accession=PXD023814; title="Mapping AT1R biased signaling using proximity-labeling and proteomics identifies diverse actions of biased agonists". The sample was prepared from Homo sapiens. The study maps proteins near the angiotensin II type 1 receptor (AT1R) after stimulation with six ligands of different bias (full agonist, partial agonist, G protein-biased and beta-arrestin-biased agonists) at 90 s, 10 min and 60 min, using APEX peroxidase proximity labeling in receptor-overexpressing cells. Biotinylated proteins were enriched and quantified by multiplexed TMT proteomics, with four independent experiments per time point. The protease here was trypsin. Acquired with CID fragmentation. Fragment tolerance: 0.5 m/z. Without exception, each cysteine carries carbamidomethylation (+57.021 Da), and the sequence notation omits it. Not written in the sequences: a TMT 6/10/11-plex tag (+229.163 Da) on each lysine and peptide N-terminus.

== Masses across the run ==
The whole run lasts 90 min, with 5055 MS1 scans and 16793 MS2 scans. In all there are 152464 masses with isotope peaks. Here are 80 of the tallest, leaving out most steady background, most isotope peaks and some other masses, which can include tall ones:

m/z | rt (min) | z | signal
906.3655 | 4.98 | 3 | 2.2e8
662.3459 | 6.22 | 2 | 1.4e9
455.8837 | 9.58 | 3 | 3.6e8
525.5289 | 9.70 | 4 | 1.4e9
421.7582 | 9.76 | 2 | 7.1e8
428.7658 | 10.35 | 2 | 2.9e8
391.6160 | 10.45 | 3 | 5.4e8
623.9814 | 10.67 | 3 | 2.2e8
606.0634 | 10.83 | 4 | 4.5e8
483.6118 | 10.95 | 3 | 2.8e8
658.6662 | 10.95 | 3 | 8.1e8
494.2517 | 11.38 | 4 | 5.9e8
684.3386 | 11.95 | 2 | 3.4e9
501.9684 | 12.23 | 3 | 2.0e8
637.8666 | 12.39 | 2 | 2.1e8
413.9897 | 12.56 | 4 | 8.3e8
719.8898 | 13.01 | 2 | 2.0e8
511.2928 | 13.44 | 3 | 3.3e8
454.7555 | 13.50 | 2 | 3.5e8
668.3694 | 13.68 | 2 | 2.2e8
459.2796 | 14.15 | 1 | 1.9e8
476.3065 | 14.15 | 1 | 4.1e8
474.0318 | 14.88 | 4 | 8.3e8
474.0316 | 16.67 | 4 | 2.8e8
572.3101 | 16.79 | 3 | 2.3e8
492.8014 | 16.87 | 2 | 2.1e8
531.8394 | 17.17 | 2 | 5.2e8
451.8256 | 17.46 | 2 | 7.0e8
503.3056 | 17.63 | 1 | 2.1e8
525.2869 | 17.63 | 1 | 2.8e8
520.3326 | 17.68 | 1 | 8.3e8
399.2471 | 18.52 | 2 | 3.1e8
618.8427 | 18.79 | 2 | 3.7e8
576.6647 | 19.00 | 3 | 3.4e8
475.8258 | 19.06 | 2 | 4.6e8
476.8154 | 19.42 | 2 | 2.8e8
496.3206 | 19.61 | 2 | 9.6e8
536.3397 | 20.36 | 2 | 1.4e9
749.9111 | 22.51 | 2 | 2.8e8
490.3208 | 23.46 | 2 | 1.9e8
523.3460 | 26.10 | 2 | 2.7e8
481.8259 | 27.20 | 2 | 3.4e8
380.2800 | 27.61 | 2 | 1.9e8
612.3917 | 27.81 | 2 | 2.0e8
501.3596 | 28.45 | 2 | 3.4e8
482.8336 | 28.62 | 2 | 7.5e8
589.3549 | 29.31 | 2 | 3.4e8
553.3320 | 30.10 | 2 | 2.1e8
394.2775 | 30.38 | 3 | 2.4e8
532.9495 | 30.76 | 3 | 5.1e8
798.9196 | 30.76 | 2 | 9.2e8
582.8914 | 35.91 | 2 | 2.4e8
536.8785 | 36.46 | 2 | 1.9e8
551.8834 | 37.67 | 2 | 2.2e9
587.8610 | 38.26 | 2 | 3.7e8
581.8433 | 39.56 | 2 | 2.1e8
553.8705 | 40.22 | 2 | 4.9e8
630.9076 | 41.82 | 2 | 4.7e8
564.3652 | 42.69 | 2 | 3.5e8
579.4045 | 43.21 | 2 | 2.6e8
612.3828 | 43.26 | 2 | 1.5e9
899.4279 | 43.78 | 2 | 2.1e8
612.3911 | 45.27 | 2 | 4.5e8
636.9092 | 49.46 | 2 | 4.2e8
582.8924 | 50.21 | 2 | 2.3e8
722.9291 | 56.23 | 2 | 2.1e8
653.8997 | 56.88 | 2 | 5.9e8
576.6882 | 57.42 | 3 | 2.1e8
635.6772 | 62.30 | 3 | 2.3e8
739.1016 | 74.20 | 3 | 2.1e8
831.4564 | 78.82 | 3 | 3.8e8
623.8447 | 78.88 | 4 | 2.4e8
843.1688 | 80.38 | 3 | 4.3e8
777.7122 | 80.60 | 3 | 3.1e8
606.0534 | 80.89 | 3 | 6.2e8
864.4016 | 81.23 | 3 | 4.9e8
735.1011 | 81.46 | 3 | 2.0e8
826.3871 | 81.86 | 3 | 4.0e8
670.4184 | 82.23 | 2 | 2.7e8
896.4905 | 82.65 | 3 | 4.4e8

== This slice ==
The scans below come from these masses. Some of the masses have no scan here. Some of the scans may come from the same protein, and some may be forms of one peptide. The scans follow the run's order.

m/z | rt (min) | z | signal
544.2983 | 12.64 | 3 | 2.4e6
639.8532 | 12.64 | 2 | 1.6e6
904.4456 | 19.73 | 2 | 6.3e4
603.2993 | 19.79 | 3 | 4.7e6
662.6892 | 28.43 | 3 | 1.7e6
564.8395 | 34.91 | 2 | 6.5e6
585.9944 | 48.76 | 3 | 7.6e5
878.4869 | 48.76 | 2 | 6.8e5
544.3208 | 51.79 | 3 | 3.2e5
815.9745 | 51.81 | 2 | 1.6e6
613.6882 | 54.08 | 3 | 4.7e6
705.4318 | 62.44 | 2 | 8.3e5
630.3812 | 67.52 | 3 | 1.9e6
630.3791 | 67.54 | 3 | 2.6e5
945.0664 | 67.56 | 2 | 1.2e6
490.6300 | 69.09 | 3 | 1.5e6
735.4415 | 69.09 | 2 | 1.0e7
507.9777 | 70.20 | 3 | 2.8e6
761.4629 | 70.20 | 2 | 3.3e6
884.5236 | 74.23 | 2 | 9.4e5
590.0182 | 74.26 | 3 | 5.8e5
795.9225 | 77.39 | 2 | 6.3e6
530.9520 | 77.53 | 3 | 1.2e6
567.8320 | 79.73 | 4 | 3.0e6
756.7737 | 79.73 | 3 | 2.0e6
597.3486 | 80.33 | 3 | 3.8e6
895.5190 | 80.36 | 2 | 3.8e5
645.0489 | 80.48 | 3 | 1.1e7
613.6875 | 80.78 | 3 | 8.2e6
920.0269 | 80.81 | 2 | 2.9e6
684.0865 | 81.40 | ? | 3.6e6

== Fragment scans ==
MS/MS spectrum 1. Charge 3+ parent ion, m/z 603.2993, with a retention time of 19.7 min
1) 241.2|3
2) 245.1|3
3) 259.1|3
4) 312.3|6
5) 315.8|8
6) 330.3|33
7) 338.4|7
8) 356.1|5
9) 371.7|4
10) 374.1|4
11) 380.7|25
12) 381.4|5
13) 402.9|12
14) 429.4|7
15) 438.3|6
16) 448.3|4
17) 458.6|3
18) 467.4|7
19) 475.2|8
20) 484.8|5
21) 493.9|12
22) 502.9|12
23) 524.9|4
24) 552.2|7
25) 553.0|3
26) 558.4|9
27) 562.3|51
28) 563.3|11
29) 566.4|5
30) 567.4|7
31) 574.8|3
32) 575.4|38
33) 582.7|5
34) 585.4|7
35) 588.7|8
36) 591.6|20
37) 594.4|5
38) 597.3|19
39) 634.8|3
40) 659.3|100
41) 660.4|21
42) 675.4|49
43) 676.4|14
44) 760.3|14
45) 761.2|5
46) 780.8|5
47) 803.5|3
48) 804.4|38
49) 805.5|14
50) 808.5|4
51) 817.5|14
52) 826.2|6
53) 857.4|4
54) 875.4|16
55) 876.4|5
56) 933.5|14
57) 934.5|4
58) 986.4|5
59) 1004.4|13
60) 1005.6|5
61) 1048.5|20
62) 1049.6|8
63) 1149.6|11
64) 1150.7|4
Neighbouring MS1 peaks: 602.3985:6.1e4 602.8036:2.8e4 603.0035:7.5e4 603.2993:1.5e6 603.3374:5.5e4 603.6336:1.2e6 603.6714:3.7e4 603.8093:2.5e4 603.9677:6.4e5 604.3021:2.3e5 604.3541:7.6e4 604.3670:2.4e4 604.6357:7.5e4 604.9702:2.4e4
Matched peaks:
| m/z | ion |
|---|---|
| 312.3 | y2+ |
| 475.2 | y3+ |
| 659.3 | y5+ |
| 330.3 | y5++ |
| 760.3 | y6+ |
| 380.7 | y6++ |
| 875.4 | y7+ |
| 438.3 | y7++ |
| 1004.4 | y8+ |
| 502.9 | y8++ |
| 567.4 | y9++ |
| 448.3 | b2+ |
| 675.4 | b4+ |
| 804.4 | b5+ |
| 402.9 | b5++ |
| 933.5 | b6+ |
| 1048.5 | b7+ |
| 524.9 | b7++ |
| 1149.6 | b8+ |
| 575.4 | b8++ |
| 817.5 | b12++ |
| 857.4 | y7-H2O+ |
| 986.4 | y8-H2O+ |
| 493.9 | y8-H2O++ |
| 558.4 | y9-H2O++ |
| 562.3 | y4+ or b3+ |
| 597.3 | parent-H2O+++ |
| 660.4 | y5+ M+1 |
| 676.4 | b4+ M+1 |
| 761.2 | y6+ M+1 |
| 805.5 | b5+ M+1 |
| 876.4 | y7+ M+1 |
| 934.5 | b6+ M+1 |
| 1005.6 | y8+ M+1 |
| 1049.6 | b7+ M+1 |
| 1150.7 | b8+ M+1 |
Best hit: FANIEEDTPSYHR - 0.99
From: Protein EFR3 homolog B (EFR3B, Q9Y2G0) (or a close relative)

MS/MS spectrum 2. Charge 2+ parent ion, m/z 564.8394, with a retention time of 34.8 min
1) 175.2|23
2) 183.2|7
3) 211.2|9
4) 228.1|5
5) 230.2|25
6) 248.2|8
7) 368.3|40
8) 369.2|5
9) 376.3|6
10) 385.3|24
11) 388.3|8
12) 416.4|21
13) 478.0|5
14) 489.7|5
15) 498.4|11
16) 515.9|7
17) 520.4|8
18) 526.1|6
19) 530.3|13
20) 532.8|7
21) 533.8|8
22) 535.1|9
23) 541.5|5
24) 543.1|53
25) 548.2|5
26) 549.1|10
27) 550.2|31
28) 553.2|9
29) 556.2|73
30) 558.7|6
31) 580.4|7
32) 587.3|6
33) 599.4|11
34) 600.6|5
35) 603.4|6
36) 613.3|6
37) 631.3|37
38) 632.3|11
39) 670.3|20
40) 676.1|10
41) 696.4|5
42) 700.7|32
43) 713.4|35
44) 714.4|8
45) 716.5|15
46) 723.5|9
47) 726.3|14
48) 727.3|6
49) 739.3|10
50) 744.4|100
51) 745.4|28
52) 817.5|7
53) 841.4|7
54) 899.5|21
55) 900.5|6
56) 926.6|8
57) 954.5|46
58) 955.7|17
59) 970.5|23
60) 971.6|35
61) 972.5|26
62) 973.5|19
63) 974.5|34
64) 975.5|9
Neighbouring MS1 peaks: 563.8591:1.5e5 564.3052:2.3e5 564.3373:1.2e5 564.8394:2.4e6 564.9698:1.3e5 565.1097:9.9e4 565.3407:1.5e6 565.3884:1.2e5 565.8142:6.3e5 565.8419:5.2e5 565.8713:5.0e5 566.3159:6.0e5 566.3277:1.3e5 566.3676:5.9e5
Matched peaks:
| m/z | ion |
|---|---|
| 175.2 | y1+ |
| 385.3 | y3+ |
| 498.4 | y4+ |
| 599.4 | y5+ |
| 713.4 | y6+ |
| 416.4 | b1+ |
| 530.3 | b2+ |
| 631.3 | b3+ |
| 744.4 | b4+ |
| 841.4 | b5+ |
| 954.5 | b6+ |
| 368.3 | y3-NH3+ |
| 696.4 | y6-NH3+ |
| 613.3 | b3-H2O+ |
| 726.3 | b4-H2O+ |
| 388.3 | a1+ |
| 603.4 | a3+ |
| 716.5 | a4+ |
| 926.6 | a6+ |
| 556.2 | parent-H2O++ |
| 369.2 | y3-NH3+ M+1 |
| 600.6 | y5+ M+1 |
| 632.3 | b3+ M+1 |
| 714.4 | y6+ M+1 |
| 745.4 | b4+ M+1 |
| 955.7 | b6+ M+1 |
Best hit: WNTIPLR - 0.99
From: Inactive tyrosine-protein kinase PEAK1 (PEAK1, Q9H792)

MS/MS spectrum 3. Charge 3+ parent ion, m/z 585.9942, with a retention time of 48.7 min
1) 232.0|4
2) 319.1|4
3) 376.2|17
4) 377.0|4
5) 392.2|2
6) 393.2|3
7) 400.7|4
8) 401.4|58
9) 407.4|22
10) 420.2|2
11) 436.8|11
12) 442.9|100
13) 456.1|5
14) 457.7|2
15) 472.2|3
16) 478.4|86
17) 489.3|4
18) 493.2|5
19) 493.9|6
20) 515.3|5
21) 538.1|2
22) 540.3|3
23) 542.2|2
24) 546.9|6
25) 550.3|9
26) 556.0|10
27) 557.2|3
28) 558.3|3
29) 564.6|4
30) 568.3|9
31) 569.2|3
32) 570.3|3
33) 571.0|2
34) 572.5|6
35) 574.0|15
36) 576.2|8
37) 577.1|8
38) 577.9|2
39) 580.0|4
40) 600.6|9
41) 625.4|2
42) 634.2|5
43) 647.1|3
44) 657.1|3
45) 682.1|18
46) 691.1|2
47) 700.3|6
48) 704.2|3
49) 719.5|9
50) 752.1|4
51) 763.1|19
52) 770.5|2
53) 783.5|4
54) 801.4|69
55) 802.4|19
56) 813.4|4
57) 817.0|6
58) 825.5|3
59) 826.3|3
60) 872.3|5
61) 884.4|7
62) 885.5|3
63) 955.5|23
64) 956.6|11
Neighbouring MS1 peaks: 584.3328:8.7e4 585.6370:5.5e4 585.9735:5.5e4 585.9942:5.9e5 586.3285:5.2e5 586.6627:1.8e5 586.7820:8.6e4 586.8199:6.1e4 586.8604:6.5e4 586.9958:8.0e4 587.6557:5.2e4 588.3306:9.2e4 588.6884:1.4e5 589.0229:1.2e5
Matched peaks:
| m/z | ion |
|---|---|
| 232.0 | y2+ |
| 319.1 | y3+ |
| 376.2 | y4+ |
| 489.3 | y5+ |
| 576.2 | y6+ |
| 704.2 | y8+ |
| 801.4 | y9+ |
| 401.4 | y9++ |
| 872.3 | y10+ |
| 436.8 | y10++ |
| 700.3 | b5+ |
| 813.4 | b6+ |
| 407.4 | b6++ |
| 884.4 | b7+ |
| 442.9 | b7++ |
| 955.5 | b8+ |
| 478.4 | b8++ |
| 763.1 | b15++ |
| 568.3 | b3-H2O+ |
| 682.1 | b13-H2O++ |
| 719.5 | b14++ or y16-H2O++ |
| 377.0 | y4+ M+1 |
| 569.2 | b3-H2O+ M+1 |
| 802.4 | y9+ M+1 |
| 885.5 | b7+ M+1 |
| 956.6 | b8+ M+1 |
Best hit: AVWGGLAAPGASLGSGR - 0.99
From: tRNA (guanosine(18)-2'-O)-methyltransferase TARBP1 (TARBP1, Q13395)

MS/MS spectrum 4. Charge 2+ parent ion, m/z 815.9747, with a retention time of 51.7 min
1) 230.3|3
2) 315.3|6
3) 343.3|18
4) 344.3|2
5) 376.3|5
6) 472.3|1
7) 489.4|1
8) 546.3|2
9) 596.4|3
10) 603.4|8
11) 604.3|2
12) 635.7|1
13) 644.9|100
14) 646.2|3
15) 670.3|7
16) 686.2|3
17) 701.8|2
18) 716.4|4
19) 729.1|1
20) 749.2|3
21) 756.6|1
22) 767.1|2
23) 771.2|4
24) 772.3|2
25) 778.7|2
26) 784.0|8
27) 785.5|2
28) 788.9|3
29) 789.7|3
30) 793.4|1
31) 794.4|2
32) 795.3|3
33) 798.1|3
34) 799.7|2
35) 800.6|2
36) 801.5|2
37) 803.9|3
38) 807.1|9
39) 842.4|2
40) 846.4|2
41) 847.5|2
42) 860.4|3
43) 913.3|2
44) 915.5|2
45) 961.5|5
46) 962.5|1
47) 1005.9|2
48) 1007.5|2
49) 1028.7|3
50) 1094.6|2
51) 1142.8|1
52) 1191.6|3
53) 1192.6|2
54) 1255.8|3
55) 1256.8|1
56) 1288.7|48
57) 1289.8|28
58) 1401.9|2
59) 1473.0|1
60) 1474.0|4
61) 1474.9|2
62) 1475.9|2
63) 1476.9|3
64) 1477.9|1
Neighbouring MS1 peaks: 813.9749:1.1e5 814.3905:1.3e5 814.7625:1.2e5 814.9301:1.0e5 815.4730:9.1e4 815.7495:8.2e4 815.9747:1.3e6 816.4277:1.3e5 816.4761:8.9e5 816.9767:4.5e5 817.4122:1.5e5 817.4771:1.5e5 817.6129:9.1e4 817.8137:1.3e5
Matched peaks:
| m/z | ion |
|---|---|
| 376.3 | y1+ |
| 546.3 | y3+ |
| 603.4 | y4+ |
| 716.4 | y5+ |
| 1191.6 | y9+ |
| 1288.7 | y10+ |
| 644.9 | y10++ |
| 343.3 | b1+ |
| 915.5 | b6+ |
| 1028.7 | b7+ |
| 1255.8 | b10+ |
| 315.3 | a1+ |
| 807.1 | parent-H2O++ |
| 604.3 | y4+ M+1 |
| 1192.6 | y9+ M+1 |
| 1256.8 | b10+ M+1 |
| 1289.8 | y10+ M+1 |
Best hit: LPPSCMIGGIK - 0.99
From: Inactive tyrosine-protein kinase PEAK1 (PEAK1, Q9H792)

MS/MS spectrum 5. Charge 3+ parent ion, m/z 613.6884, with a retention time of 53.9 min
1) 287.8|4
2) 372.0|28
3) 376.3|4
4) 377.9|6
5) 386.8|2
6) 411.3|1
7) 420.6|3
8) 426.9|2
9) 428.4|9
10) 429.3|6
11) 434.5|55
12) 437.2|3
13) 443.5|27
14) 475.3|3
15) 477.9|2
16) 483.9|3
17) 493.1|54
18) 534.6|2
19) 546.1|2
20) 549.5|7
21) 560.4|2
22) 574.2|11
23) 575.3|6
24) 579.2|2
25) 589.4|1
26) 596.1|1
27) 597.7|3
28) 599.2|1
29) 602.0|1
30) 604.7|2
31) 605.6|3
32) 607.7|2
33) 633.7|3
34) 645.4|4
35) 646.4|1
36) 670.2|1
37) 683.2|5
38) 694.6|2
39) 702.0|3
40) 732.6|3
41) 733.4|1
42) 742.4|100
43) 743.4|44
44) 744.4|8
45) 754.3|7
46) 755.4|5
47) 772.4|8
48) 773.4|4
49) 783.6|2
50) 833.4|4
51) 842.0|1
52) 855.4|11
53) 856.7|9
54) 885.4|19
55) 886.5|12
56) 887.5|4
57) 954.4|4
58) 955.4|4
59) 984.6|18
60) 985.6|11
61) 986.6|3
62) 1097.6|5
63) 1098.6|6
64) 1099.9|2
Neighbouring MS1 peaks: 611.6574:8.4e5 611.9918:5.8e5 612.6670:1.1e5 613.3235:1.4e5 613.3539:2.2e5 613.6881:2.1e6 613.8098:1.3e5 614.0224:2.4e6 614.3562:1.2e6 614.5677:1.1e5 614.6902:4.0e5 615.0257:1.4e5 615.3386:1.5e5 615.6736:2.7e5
Matched peaks:
| m/z | ion |
|---|---|
| 437.2 | y3+ |
| 645.4 | y5+ |
| 742.4 | y6+ |
| 372.0 | y6++ |
| 855.4 | y7+ |
| 428.4 | y7++ |
| 954.4 | y8+ |
| 477.9 | y8++ |
| 772.4 | b5+ |
| 885.4 | b6+ |
| 984.6 | b7+ |
| 493.1 | b7++ |
| 1097.6 | b8+ |
| 702.0 | b11++ |
| 754.3 | b5-H2O+ |
| 574.2 | y4+ or b3+ |
| 646.4 | y5+ M+1 |
| 743.4 | y6+ M+1 |
| 773.4 | b5+ M+1 |
| 886.5 | b6+ M+1 |
| 985.6 | b7+ M+1 |
Best hit: NVMPTLVIPAHYVR - 0.99
From: Protein FAM171A2 (FAM171A2, A8MVW0)

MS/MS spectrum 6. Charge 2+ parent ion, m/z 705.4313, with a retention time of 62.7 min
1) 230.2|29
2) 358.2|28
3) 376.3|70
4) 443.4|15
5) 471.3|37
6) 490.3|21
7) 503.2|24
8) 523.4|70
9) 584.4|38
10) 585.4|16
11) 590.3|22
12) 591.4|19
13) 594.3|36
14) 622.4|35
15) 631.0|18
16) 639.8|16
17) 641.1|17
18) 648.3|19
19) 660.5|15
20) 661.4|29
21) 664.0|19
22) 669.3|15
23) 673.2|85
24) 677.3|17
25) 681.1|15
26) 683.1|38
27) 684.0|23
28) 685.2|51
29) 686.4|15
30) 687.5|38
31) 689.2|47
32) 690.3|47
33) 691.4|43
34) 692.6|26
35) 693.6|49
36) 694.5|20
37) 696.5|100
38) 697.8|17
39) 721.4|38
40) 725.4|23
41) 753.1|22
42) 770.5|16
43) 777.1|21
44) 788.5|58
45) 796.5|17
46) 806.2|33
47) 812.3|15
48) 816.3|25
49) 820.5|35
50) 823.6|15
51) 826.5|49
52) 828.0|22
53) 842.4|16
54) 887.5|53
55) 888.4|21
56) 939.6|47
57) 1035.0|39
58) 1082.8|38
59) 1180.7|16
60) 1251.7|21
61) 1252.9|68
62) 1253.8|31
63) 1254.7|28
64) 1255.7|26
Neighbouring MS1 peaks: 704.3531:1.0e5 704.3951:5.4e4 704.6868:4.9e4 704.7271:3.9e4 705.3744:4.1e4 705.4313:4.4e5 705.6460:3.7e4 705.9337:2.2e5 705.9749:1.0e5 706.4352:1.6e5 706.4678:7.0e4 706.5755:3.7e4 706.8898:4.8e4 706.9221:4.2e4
Matched peaks:
| m/z | ion |
|---|---|
| 376.3 | y1+ |
| 523.4 | y2+ |
| 594.3 | y3+ |
| 725.4 | y4+ |
| 826.5 | y5+ |
| 939.6 | y6+ |
| 358.2 | b2+ |
| 471.3 | b3+ |
| 584.4 | b4+ |
| 816.3 | b6+ |
| 887.5 | b7+ |
| 443.4 | a3+ |
| 696.5 | parent-H2O++ |
| 585.4 | b4+ M+1 |
| 888.4 | b7+ M+1 |
Best hit: GAILTMAFK - 0.99
From: ATP-binding cassette sub-family C member 5 (ABCC5, O15440)

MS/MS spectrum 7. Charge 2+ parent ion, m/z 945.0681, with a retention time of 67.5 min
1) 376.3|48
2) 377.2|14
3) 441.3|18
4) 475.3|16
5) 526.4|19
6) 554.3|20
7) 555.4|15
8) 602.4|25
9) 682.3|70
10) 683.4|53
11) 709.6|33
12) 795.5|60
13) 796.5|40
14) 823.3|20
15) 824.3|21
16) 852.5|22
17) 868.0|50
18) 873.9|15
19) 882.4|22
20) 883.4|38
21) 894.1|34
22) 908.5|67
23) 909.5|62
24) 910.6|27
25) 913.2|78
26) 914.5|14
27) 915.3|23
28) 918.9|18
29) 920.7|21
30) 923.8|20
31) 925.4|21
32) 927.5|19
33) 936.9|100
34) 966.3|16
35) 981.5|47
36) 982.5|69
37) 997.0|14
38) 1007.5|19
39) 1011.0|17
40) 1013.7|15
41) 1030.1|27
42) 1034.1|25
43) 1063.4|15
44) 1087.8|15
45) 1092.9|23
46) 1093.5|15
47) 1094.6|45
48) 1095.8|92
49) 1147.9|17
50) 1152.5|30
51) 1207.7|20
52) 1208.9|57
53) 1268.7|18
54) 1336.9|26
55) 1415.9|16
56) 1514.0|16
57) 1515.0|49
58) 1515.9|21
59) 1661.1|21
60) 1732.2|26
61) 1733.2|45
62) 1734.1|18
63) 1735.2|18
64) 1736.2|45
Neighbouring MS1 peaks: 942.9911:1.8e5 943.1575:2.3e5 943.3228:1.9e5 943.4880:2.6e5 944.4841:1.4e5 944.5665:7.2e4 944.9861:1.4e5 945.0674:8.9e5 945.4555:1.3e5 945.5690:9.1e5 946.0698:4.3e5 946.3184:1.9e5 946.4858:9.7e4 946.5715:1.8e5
Matched peaks:
| m/z | ion |
|---|---|
| 376.3 | y1+ |
| 475.3 | y2+ |
| 823.3 | y5+ |
| 981.5 | y7+ |
| 1094.6 | y8+ |
| 1207.7 | y9+ |
| 441.3 | b2+ |
| 554.3 | b3+ |
| 682.3 | b4+ |
| 795.5 | b5+ |
| 908.5 | b6+ |
| 526.4 | a3+ |
| 936.9 | parent-NH3++ |
| 377.2 | y1+ M+1 |
Best hit: PNLQILGTNSFVK - 0.99
From: Protein EFR3 homolog B (EFR3B, Q9Y2G0)

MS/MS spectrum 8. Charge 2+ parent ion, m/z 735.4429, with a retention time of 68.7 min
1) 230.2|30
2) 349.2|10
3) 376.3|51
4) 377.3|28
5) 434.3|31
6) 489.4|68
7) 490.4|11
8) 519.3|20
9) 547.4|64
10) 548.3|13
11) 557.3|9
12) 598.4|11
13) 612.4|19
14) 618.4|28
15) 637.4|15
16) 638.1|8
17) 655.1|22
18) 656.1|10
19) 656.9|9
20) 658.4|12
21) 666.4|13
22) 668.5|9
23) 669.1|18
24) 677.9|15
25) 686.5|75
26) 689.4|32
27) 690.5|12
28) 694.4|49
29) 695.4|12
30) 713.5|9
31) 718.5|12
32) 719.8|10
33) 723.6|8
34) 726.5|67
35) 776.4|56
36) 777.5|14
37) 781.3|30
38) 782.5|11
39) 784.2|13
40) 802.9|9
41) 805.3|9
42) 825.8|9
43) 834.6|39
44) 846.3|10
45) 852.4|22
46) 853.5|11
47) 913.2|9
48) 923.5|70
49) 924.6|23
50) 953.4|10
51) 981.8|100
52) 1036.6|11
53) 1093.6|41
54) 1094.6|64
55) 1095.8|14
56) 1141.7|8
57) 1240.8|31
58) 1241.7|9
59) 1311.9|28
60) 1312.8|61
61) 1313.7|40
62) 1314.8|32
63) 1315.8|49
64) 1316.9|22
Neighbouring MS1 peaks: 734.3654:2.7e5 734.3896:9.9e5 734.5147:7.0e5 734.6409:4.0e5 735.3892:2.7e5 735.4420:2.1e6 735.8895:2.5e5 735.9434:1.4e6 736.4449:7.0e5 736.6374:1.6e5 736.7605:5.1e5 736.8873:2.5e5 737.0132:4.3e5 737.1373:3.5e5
Matched peaks:
| m/z | ion |
|---|---|
| 376.3 | y1+ |
| 489.4 | y2+ |
| 618.4 | y3+ |
| 689.4 | y4+ |
| 776.4 | y5+ |
| 923.5 | y6+ |
| 1036.6 | y7+ |
| 1093.6 | y8+ |
| 377.3 | b1+ |
| 434.3 | b2+ |
| 547.4 | b3+ |
| 694.4 | b4+ |
| 781.3 | b5+ |
| 852.4 | b6+ |
| 1094.6 | b8+ |
| 349.2 | a1+ |
| 519.3 | a3+ |
| 666.4 | a4+ |
| 726.5 | parent-H2O++ |
| 490.4 | y2+ M+1 |
| 548.3 | b3+ M+1 |
| 690.5 | y4+ M+1 |
| 695.4 | b4+ M+1 |
| 777.5 | y5+ M+1 |
| 853.5 | b6+ M+1 |
| 924.6 | y6+ M+1 |
| 1095.8 | b8+ M+1 |
Best hit: FGLFSAEIK - 0.99
From: Phosphatidylinositol 4-kinase alpha (PI4KA, P42356) (or a close relative)

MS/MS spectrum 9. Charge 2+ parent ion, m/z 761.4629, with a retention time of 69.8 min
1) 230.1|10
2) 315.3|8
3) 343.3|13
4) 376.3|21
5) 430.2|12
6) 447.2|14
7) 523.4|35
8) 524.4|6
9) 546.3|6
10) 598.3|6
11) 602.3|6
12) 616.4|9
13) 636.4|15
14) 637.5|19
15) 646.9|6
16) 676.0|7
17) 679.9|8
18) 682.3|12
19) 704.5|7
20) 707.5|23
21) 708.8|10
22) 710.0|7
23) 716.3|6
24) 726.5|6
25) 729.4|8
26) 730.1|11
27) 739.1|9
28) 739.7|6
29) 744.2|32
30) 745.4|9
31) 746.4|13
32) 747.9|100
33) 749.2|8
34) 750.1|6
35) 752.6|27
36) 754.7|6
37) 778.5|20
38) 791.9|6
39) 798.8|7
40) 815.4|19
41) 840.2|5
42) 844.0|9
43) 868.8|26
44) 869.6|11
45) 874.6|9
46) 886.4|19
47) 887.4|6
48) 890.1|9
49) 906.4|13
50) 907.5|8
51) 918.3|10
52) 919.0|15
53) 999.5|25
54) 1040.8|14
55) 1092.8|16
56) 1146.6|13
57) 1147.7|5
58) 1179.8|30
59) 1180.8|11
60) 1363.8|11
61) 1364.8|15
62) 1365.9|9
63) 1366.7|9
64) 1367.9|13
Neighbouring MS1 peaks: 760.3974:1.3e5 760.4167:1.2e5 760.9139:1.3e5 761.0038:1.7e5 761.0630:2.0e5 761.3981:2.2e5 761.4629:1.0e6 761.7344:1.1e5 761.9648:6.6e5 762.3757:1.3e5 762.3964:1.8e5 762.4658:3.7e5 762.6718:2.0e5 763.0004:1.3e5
Matched peaks:
| m/z | ion |
|---|---|
| 376.3 | y1+ |
| 523.4 | y2+ |
| 636.4 | y3+ |
| 707.5 | y4+ |
| 778.5 | y5+ |
| 906.4 | y6+ |
| 1092.8 | y7+ |
| 1179.8 | y8+ |
| 343.3 | b1+ |
| 430.2 | b2+ |
| 616.4 | b3+ |
| 744.2 | b4+ |
| 815.4 | b5+ |
| 886.4 | b6+ |
| 999.5 | b7+ |
| 1146.6 | b8+ |
| 598.3 | b3-H2O+ |
| 726.5 | b4-H2O+ |
| 315.3 | a1+ |
| 752.6 | parent-H2O++ |
| 524.4 | y2+ M+1 |
| 887.4 | b6+ M+1 |
| 907.5 | y6+ M+1 |
| 1147.7 | b8+ M+1 |
| 1180.8 | y8+ M+1 |
Best hit: ISWQAAIFK - 0.99
From: Phosphatidylinositol 4-kinase alpha (PI4KA, P42356) (or a close relative)

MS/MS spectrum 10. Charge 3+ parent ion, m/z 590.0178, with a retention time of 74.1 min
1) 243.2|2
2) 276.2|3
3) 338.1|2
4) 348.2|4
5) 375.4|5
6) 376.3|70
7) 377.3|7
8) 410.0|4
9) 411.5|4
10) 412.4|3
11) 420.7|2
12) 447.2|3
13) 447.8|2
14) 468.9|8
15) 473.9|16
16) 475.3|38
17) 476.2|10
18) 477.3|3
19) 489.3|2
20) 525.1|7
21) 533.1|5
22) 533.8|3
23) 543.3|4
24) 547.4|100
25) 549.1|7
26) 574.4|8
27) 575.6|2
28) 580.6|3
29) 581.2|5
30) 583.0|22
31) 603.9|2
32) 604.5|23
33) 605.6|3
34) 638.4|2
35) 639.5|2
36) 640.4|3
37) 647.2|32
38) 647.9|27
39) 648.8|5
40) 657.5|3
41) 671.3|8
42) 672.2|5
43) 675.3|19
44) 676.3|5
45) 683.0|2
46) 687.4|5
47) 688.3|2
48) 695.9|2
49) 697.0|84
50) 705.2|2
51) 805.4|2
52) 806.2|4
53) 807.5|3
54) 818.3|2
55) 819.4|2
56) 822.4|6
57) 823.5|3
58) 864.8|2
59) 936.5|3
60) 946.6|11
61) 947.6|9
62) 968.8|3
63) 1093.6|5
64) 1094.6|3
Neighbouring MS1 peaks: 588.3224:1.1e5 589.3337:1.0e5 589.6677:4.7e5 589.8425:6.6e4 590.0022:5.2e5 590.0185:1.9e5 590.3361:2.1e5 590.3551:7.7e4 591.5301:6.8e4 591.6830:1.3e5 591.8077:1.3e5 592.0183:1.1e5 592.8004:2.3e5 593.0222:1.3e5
Matched peaks:
| m/z | ion |
|---|---|
| 376.3 | y1+ |
| 475.3 | y2+ |
| 675.3 | y4+ |
| 543.3 | b3+ |
| 671.3 | b4+ |
| 946.6 | b6+ |
| 473.9 | b6++ |
| 1093.6 | b7+ |
| 547.4 | b7++ |
| 583.0 | b8++ |
| 647.2 | b9++ |
| 697.0 | b10++ |
| 657.5 | y4-H2O+ |
| 604.5 | y8-H2O++ or y3+ |
| 377.3 | y1+ M+1 |
| 476.2 | y2+ M+1 |
| 672.2 | b4+ M+1 |
| 676.3 | y4+ M+1 |
| 1094.6 | b7+ M+1 |
Best hit: SILQFQFAEVK - 0.99
From: Leucine-rich repeat flightless-interacting protein 1 (LRRFIP1, Q32MZ4)

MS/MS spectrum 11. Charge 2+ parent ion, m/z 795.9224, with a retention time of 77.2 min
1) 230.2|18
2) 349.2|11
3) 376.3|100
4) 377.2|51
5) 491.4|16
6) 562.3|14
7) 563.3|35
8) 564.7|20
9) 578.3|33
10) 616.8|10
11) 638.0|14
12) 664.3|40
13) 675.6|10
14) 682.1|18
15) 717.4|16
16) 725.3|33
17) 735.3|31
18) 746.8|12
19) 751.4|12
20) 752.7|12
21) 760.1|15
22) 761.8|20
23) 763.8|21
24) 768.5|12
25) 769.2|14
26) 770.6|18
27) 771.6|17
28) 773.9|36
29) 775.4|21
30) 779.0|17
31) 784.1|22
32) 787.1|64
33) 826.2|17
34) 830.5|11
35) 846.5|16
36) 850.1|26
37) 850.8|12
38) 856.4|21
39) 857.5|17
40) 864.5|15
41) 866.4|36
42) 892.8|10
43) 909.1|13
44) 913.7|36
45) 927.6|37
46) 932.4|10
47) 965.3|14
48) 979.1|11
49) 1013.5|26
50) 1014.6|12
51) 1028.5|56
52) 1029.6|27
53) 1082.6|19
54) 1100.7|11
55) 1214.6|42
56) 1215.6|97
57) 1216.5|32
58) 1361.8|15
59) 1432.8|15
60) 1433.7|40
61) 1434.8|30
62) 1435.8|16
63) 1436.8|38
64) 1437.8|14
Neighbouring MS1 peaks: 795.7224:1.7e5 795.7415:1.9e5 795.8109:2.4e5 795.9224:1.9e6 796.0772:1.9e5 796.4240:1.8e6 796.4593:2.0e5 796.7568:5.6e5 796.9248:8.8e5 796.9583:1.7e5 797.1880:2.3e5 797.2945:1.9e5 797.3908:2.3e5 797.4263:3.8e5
Matched peaks:
| m/z | ion |
|---|---|
| 376.3 | y1+ |
| 491.4 | y2+ |
| 578.3 | y3+ |
| 725.3 | y4+ |
| 856.4 | y5+ |
| 927.6 | y6+ |
| 1028.5 | y7+ |
| 1214.6 | y8+ |
| 563.3 | b2+ |
| 664.3 | b3+ |
| 735.3 | b4+ |
| 866.4 | b5+ |
| 1013.5 | b6+ |
| 1100.7 | b7+ |
| 1215.6 | b8+ |
| 717.4 | b4-H2O+ |
| 1082.6 | b7-H2O+ |
| 349.2 | a1+ |
| 787.1 | parent-H2O++ |
| 1014.6 | b6+ M+1 |
| 1029.6 | y7+ M+1 |
| 1216.5 | b8+ M+1 |
Best hit: FWTAMFSDK - 0.99
From: Phosphatidylinositol 4-kinase alpha (PI4KA, P42356) (or a close relative)

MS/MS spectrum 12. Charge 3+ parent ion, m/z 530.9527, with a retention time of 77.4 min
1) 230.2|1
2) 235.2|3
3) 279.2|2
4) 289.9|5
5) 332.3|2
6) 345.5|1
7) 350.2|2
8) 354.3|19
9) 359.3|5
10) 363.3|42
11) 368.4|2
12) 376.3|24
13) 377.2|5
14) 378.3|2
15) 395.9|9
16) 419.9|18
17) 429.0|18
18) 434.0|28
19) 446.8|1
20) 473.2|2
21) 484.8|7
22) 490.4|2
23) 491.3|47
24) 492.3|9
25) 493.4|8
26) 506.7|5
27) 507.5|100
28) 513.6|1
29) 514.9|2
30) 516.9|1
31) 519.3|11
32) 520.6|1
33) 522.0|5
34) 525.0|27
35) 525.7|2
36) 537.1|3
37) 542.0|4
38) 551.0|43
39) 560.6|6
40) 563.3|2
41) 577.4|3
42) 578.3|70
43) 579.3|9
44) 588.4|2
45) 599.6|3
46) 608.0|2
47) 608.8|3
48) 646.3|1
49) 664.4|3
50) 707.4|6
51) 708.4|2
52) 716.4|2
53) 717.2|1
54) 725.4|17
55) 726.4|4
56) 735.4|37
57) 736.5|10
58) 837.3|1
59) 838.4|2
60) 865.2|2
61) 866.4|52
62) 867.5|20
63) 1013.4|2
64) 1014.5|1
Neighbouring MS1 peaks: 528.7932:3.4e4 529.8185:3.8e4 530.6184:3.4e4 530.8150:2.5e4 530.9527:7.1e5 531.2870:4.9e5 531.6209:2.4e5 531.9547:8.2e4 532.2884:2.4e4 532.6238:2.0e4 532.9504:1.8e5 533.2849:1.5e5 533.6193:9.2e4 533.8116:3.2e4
The same neutral mass as scan 11, in a different charge state and at about the same time. The peaks in common include scan 11's b3+, b4+, b5+, b6+, y1+, y2+, y3+ and y4+.
Matched peaks:
| m/z | ion |
|---|---|
| 376.3 | y1+ |
| 491.3 | y2+ |
| 578.3 | y3+ |
| 289.9 | y3++ |
| 725.4 | y4+ |
| 363.3 | y4++ |
| 429.0 | y5++ |
| 377.2 | b1+ |
| 664.4 | b3+ |
| 735.4 | b4+ |
| 368.4 | b4++ |
| 866.4 | b5+ |
| 434.0 | b5++ |
| 1013.4 | b6+ |
| 507.5 | b6++ |
| 551.0 | b7++ |
| 354.3 | y4-H2O++ |
| 419.9 | y5-H2O++ |
| 525.0 | parent-H2O+++ |
| 378.3 | b1+ M+1 |
| 492.3 | y2+ M+1 |
| 579.3 | y3+ M+1 |
| 726.4 | y4+ M+1 |
| 736.5 | b4+ M+1 |
| 867.5 | b5+ M+1 |
| 1014.5 | b6+ M+1 |
Best hit: FWTAMFSDK - 0.99
From: Phosphatidylinositol 4-kinase alpha (PI4KA, P42356) (or a close relative)

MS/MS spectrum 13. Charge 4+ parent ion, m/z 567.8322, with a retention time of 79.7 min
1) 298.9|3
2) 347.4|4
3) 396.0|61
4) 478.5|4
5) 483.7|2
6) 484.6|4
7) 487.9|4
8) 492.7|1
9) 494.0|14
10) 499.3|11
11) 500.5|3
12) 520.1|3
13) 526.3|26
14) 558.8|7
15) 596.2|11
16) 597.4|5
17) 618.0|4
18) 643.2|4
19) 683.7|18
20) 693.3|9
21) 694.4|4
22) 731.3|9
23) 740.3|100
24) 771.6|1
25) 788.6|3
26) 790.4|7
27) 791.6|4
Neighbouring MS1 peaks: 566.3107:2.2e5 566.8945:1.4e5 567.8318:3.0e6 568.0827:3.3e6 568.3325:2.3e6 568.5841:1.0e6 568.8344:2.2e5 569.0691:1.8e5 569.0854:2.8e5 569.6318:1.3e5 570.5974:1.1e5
Matched peaks:
| m/z | ion |
|---|---|
| 596.2 | y5+ |
| 693.3 | y6+ |
| 790.4 | y7+ |
| 396.0 | y7++ |
| 618.0 | b10++ |
| 740.3 | b12++ |
| 788.6 | b13++ |
| 499.3 | b3+ or y4+ |
| 731.3 | b12-H2O++ or b12-NH3++ |
| 597.4 | y5+ M+1 |
| 694.4 | y6+ M+1 |
| 791.6 | y7+ M+1 |
Best hit: LVGLDGTVIHMLPPPPVQR - 0.90
From: Inactive tyrosine-protein kinase PEAK1 (PEAK1, Q9H792)

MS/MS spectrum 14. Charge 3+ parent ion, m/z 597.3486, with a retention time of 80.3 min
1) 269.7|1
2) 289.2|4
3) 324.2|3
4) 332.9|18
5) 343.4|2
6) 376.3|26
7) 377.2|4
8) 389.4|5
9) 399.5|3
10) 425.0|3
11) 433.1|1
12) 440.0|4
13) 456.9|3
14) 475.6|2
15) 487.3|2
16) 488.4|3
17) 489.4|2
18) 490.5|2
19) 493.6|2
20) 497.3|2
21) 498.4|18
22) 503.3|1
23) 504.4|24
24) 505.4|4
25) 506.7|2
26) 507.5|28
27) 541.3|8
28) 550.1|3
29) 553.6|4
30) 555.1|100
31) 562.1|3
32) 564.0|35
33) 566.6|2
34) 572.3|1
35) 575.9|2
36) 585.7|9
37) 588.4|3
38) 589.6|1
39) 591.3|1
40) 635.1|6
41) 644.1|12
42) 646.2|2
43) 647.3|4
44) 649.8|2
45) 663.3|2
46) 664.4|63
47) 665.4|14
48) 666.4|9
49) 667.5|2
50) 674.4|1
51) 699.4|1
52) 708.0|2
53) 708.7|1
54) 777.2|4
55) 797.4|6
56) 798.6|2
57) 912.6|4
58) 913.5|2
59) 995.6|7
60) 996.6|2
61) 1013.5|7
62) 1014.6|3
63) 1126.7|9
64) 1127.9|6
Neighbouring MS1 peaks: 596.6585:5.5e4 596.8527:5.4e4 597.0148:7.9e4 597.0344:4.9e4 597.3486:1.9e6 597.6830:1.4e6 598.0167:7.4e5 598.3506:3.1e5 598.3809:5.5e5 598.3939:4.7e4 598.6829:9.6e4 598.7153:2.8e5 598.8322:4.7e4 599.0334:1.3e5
Matched peaks:
| m/z | ion |
|---|---|
| 376.3 | y1+ |
| 504.4 | y2+ |
| 664.4 | y3+ |
| 332.9 | y3++ |
| 389.4 | y4++ |
| 440.0 | y5++ |
| 797.4 | b5+ |
| 399.5 | b5++ |
| 912.6 | b6+ |
| 456.9 | b6++ |
| 1013.5 | b7+ |
| 507.5 | b7++ |
| 1126.7 | b8+ |
| 564.0 | b8++ |
| 644.1 | b9++ |
| 487.3 | y2-NH3+ |
| 647.3 | y3-NH3+ |
| 488.4 | y6-H2O++ |
| 995.6 | b7-H2O+ |
| 498.4 | b7-H2O++ |
| 555.1 | b8-H2O++ |
| 377.2 | y1+ M+1 |
| 505.4 | y2+ M+1 |
| 665.4 | y3+ M+1 |
| 798.6 | b5+ M+1 |
| 913.5 | b6+ M+1 |
| 996.6 | b7-H2O+ M+1 |
| 1014.6 | b7+ M+1 |
| 1127.9 | b8+ M+1 |
Best hit: LPLLMDTICQK - 0.99
From: Rho guanine nucleotide exchange factor 26 (ARHGEF26, Q96DR7)

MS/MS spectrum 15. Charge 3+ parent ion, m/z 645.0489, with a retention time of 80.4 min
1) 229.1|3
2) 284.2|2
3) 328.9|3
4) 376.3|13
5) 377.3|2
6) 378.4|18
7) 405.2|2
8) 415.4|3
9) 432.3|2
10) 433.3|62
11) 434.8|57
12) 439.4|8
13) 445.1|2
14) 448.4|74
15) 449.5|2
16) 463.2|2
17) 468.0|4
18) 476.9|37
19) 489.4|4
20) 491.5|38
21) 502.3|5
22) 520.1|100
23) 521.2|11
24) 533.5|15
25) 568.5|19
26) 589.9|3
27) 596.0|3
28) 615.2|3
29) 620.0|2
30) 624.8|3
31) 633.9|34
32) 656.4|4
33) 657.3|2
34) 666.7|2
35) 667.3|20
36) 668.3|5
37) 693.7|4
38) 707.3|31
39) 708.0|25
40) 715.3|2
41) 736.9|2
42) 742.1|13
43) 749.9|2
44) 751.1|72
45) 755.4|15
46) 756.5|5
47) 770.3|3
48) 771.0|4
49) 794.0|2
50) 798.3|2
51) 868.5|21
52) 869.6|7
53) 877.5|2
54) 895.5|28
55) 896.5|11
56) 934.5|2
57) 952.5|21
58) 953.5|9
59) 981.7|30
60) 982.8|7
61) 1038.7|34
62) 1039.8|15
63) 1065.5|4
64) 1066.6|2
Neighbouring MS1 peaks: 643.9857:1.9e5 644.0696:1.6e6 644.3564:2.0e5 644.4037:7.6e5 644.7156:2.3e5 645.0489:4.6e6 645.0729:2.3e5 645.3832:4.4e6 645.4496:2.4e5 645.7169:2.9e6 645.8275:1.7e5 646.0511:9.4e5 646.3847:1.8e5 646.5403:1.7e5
Matched peaks:
| m/z | ion |
|---|---|
| 376.3 | y1+ |
| 433.3 | y2+ |
| 667.3 | y4+ |
| 895.5 | y6+ |
| 448.4 | y6++ |
| 952.5 | y7+ |
| 476.9 | y7++ |
| 1065.5 | y8+ |
| 533.5 | y8++ |
| 589.9 | y9++ |
| 656.4 | b4+ |
| 755.4 | b5+ |
| 378.4 | b5++ |
| 868.5 | b6+ |
| 434.8 | b6++ |
| 981.7 | b7+ |
| 491.5 | b7++ |
| 1038.7 | b8+ |
| 568.5 | b9++ |
| 633.9 | b10++ |
| 707.3 | b11++ |
| 751.1 | b12++ |
| 502.3 | y3-H2O+ |
| 624.8 | b10-H2O++ |
| 742.1 | b12-H2O++ |
| 520.1 | b8++ or y3+ |
| 377.3 | y1+ M+1 |
| 657.3 | b4+ M+1 |
| 668.3 | y4+ M+1 |
| 756.5 | b5+ M+1 |
| 869.6 | b6+ M+1 |
| 896.5 | y6+ M+1 |
| 953.5 | y7+ M+1 |
| 982.8 | b7+ M+1 |
| 1039.8 | b8+ M+1 |
| 1066.6 | y8+ M+1 |
Best hit: GQIQVILGPMFSGK - 0.99
From: Thymidine kinase, cytosolic (TK1, P04183)

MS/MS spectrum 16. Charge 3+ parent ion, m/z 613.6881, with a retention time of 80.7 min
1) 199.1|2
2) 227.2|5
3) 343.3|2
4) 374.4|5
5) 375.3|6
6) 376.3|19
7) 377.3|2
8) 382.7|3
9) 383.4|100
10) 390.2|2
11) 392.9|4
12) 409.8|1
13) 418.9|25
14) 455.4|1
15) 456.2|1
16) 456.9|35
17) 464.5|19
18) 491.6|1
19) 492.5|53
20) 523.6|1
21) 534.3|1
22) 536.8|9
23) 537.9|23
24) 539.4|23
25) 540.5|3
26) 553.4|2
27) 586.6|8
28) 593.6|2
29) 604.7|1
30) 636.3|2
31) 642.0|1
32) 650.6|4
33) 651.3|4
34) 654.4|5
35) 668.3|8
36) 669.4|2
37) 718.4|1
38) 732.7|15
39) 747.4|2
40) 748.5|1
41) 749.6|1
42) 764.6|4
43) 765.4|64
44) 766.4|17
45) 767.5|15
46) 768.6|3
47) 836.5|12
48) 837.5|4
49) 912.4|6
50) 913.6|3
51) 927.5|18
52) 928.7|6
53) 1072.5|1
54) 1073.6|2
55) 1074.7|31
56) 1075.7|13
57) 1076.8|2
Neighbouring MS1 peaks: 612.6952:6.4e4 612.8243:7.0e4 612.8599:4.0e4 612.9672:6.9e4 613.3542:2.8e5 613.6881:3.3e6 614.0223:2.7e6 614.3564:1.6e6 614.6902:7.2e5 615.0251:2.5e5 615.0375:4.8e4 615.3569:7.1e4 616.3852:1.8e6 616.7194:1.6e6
Matched peaks:
| m/z | ion |
|---|---|
| 376.3 | y1+ |
| 539.4 | y2+ |
| 668.3 | y3+ |
| 765.4 | y4+ |
| 383.4 | y4++ |
| 912.4 | y5+ |
| 456.9 | y5++ |
| 1072.5 | y6+ |
| 536.8 | y6++ |
| 593.6 | y7++ |
| 343.3 | b1+ |
| 654.4 | b4+ |
| 927.5 | b6+ |
| 464.5 | b6++ |
| 1074.7 | b7+ |
| 537.9 | b7++ |
| 732.7 | b10++ |
| 636.3 | b4-H2O+ |
| 375.3 | b5-H2O++ |
| 377.3 | y1+ M+1 |
| 540.5 | y2+ M+1 |
| 669.4 | y3+ M+1 |
| 766.4 | y4+ M+1 |
| 913.6 | y5+ M+1 |
| 928.7 | b6+ M+1 |
| 1075.7 | b7+ M+1 |
Best hit: IPLTICFPEYK - 0.99
From: Guanine nucleotide-binding protein G(z) subunit alpha (GNAZ, P19086)

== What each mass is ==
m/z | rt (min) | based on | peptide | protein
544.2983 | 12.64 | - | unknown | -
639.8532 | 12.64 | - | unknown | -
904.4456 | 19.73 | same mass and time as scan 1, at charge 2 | FANIEEDTPSYHR | EFR3B (or a close relative)
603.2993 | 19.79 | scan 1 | FANIEEDTPSYHR | EFR3B (or a close relative)
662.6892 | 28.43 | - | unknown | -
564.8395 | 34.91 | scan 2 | WNTIPLR | PEAK1
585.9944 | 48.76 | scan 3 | AVWGGLAAPGASLGSGR | TARBP1
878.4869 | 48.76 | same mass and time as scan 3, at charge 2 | AVWGGLAAPGASLGSGR | TARBP1
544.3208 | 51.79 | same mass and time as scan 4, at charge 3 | LPPSCMIGGIK | PEAK1
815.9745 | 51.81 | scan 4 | LPPSCMIGGIK | PEAK1
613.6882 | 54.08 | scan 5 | NVMPTLVIPAHYVR | FAM171A2
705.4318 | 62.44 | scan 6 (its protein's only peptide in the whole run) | GAILTMAFK | ABCC5 (rests on one peptide)
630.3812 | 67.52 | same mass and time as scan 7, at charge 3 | PNLQILGTNSFVK | EFR3B
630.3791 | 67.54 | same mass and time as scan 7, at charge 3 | PNLQILGTNSFVK | EFR3B
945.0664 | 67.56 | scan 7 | PNLQILGTNSFVK | EFR3B
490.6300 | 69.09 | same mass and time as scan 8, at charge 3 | FGLFSAEIK | PI4KA (or a close relative)
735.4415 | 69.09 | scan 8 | FGLFSAEIK | PI4KA (or a close relative)
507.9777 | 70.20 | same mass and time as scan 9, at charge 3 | ISWQAAIFK | PI4KA (or a close relative)
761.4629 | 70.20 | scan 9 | ISWQAAIFK | PI4KA (or a close relative)
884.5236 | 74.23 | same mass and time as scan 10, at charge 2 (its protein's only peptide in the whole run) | SILQFQFAEVK | LRRFIP1 (rests on one peptide)
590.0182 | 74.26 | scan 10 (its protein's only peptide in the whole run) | SILQFQFAEVK | LRRFIP1 (rests on one peptide)
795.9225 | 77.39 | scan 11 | FWTAMFSDK | PI4KA (or a close relative)
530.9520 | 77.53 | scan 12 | FWTAMFSDK | PI4KA (or a close relative)
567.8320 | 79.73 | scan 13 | LVGLDGTVIHMLPPPPVQR | PEAK1
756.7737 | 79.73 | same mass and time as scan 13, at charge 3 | LVGLDGTVIHMLPPPPVQR | PEAK1
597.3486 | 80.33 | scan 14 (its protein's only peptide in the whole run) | LPLLMDTICQK | ARHGEF26 (rests on one peptide)
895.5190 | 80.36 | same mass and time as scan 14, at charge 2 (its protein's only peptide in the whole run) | LPLLMDTICQK | ARHGEF26 (rests on one peptide)
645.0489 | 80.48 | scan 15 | GQIQVILGPMFSGK | TK1
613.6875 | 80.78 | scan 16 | IPLTICFPEYK | GNAZ
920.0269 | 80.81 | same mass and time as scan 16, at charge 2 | IPLTICFPEYK | GNAZ
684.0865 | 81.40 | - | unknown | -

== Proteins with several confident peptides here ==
- Scans 1 and 7: 2 peptides of Protein EFR3 homolog B (EFR3B, Q9Y2G0). These scans cover residues 112-137 of its 817 residues. 1 of the peptides could also come from a close relative.
- Scans 2, 4 and 13: 3 peptides of Inactive tyrosine-protein kinase PEAK1 (PEAK1, Q9H792). These scans cover residues 192-202, 291-297 and 952-970 of its 1746 residues.
- Scans 8, 9, 11 and 12: 3 peptides of Phosphatidylinositol 4-kinase alpha (PI4KA, P42356). These scans cover residues 1264-1272, 1410-1418 and 1842-1850 of its 2102 residues. Each could also come from a close relative.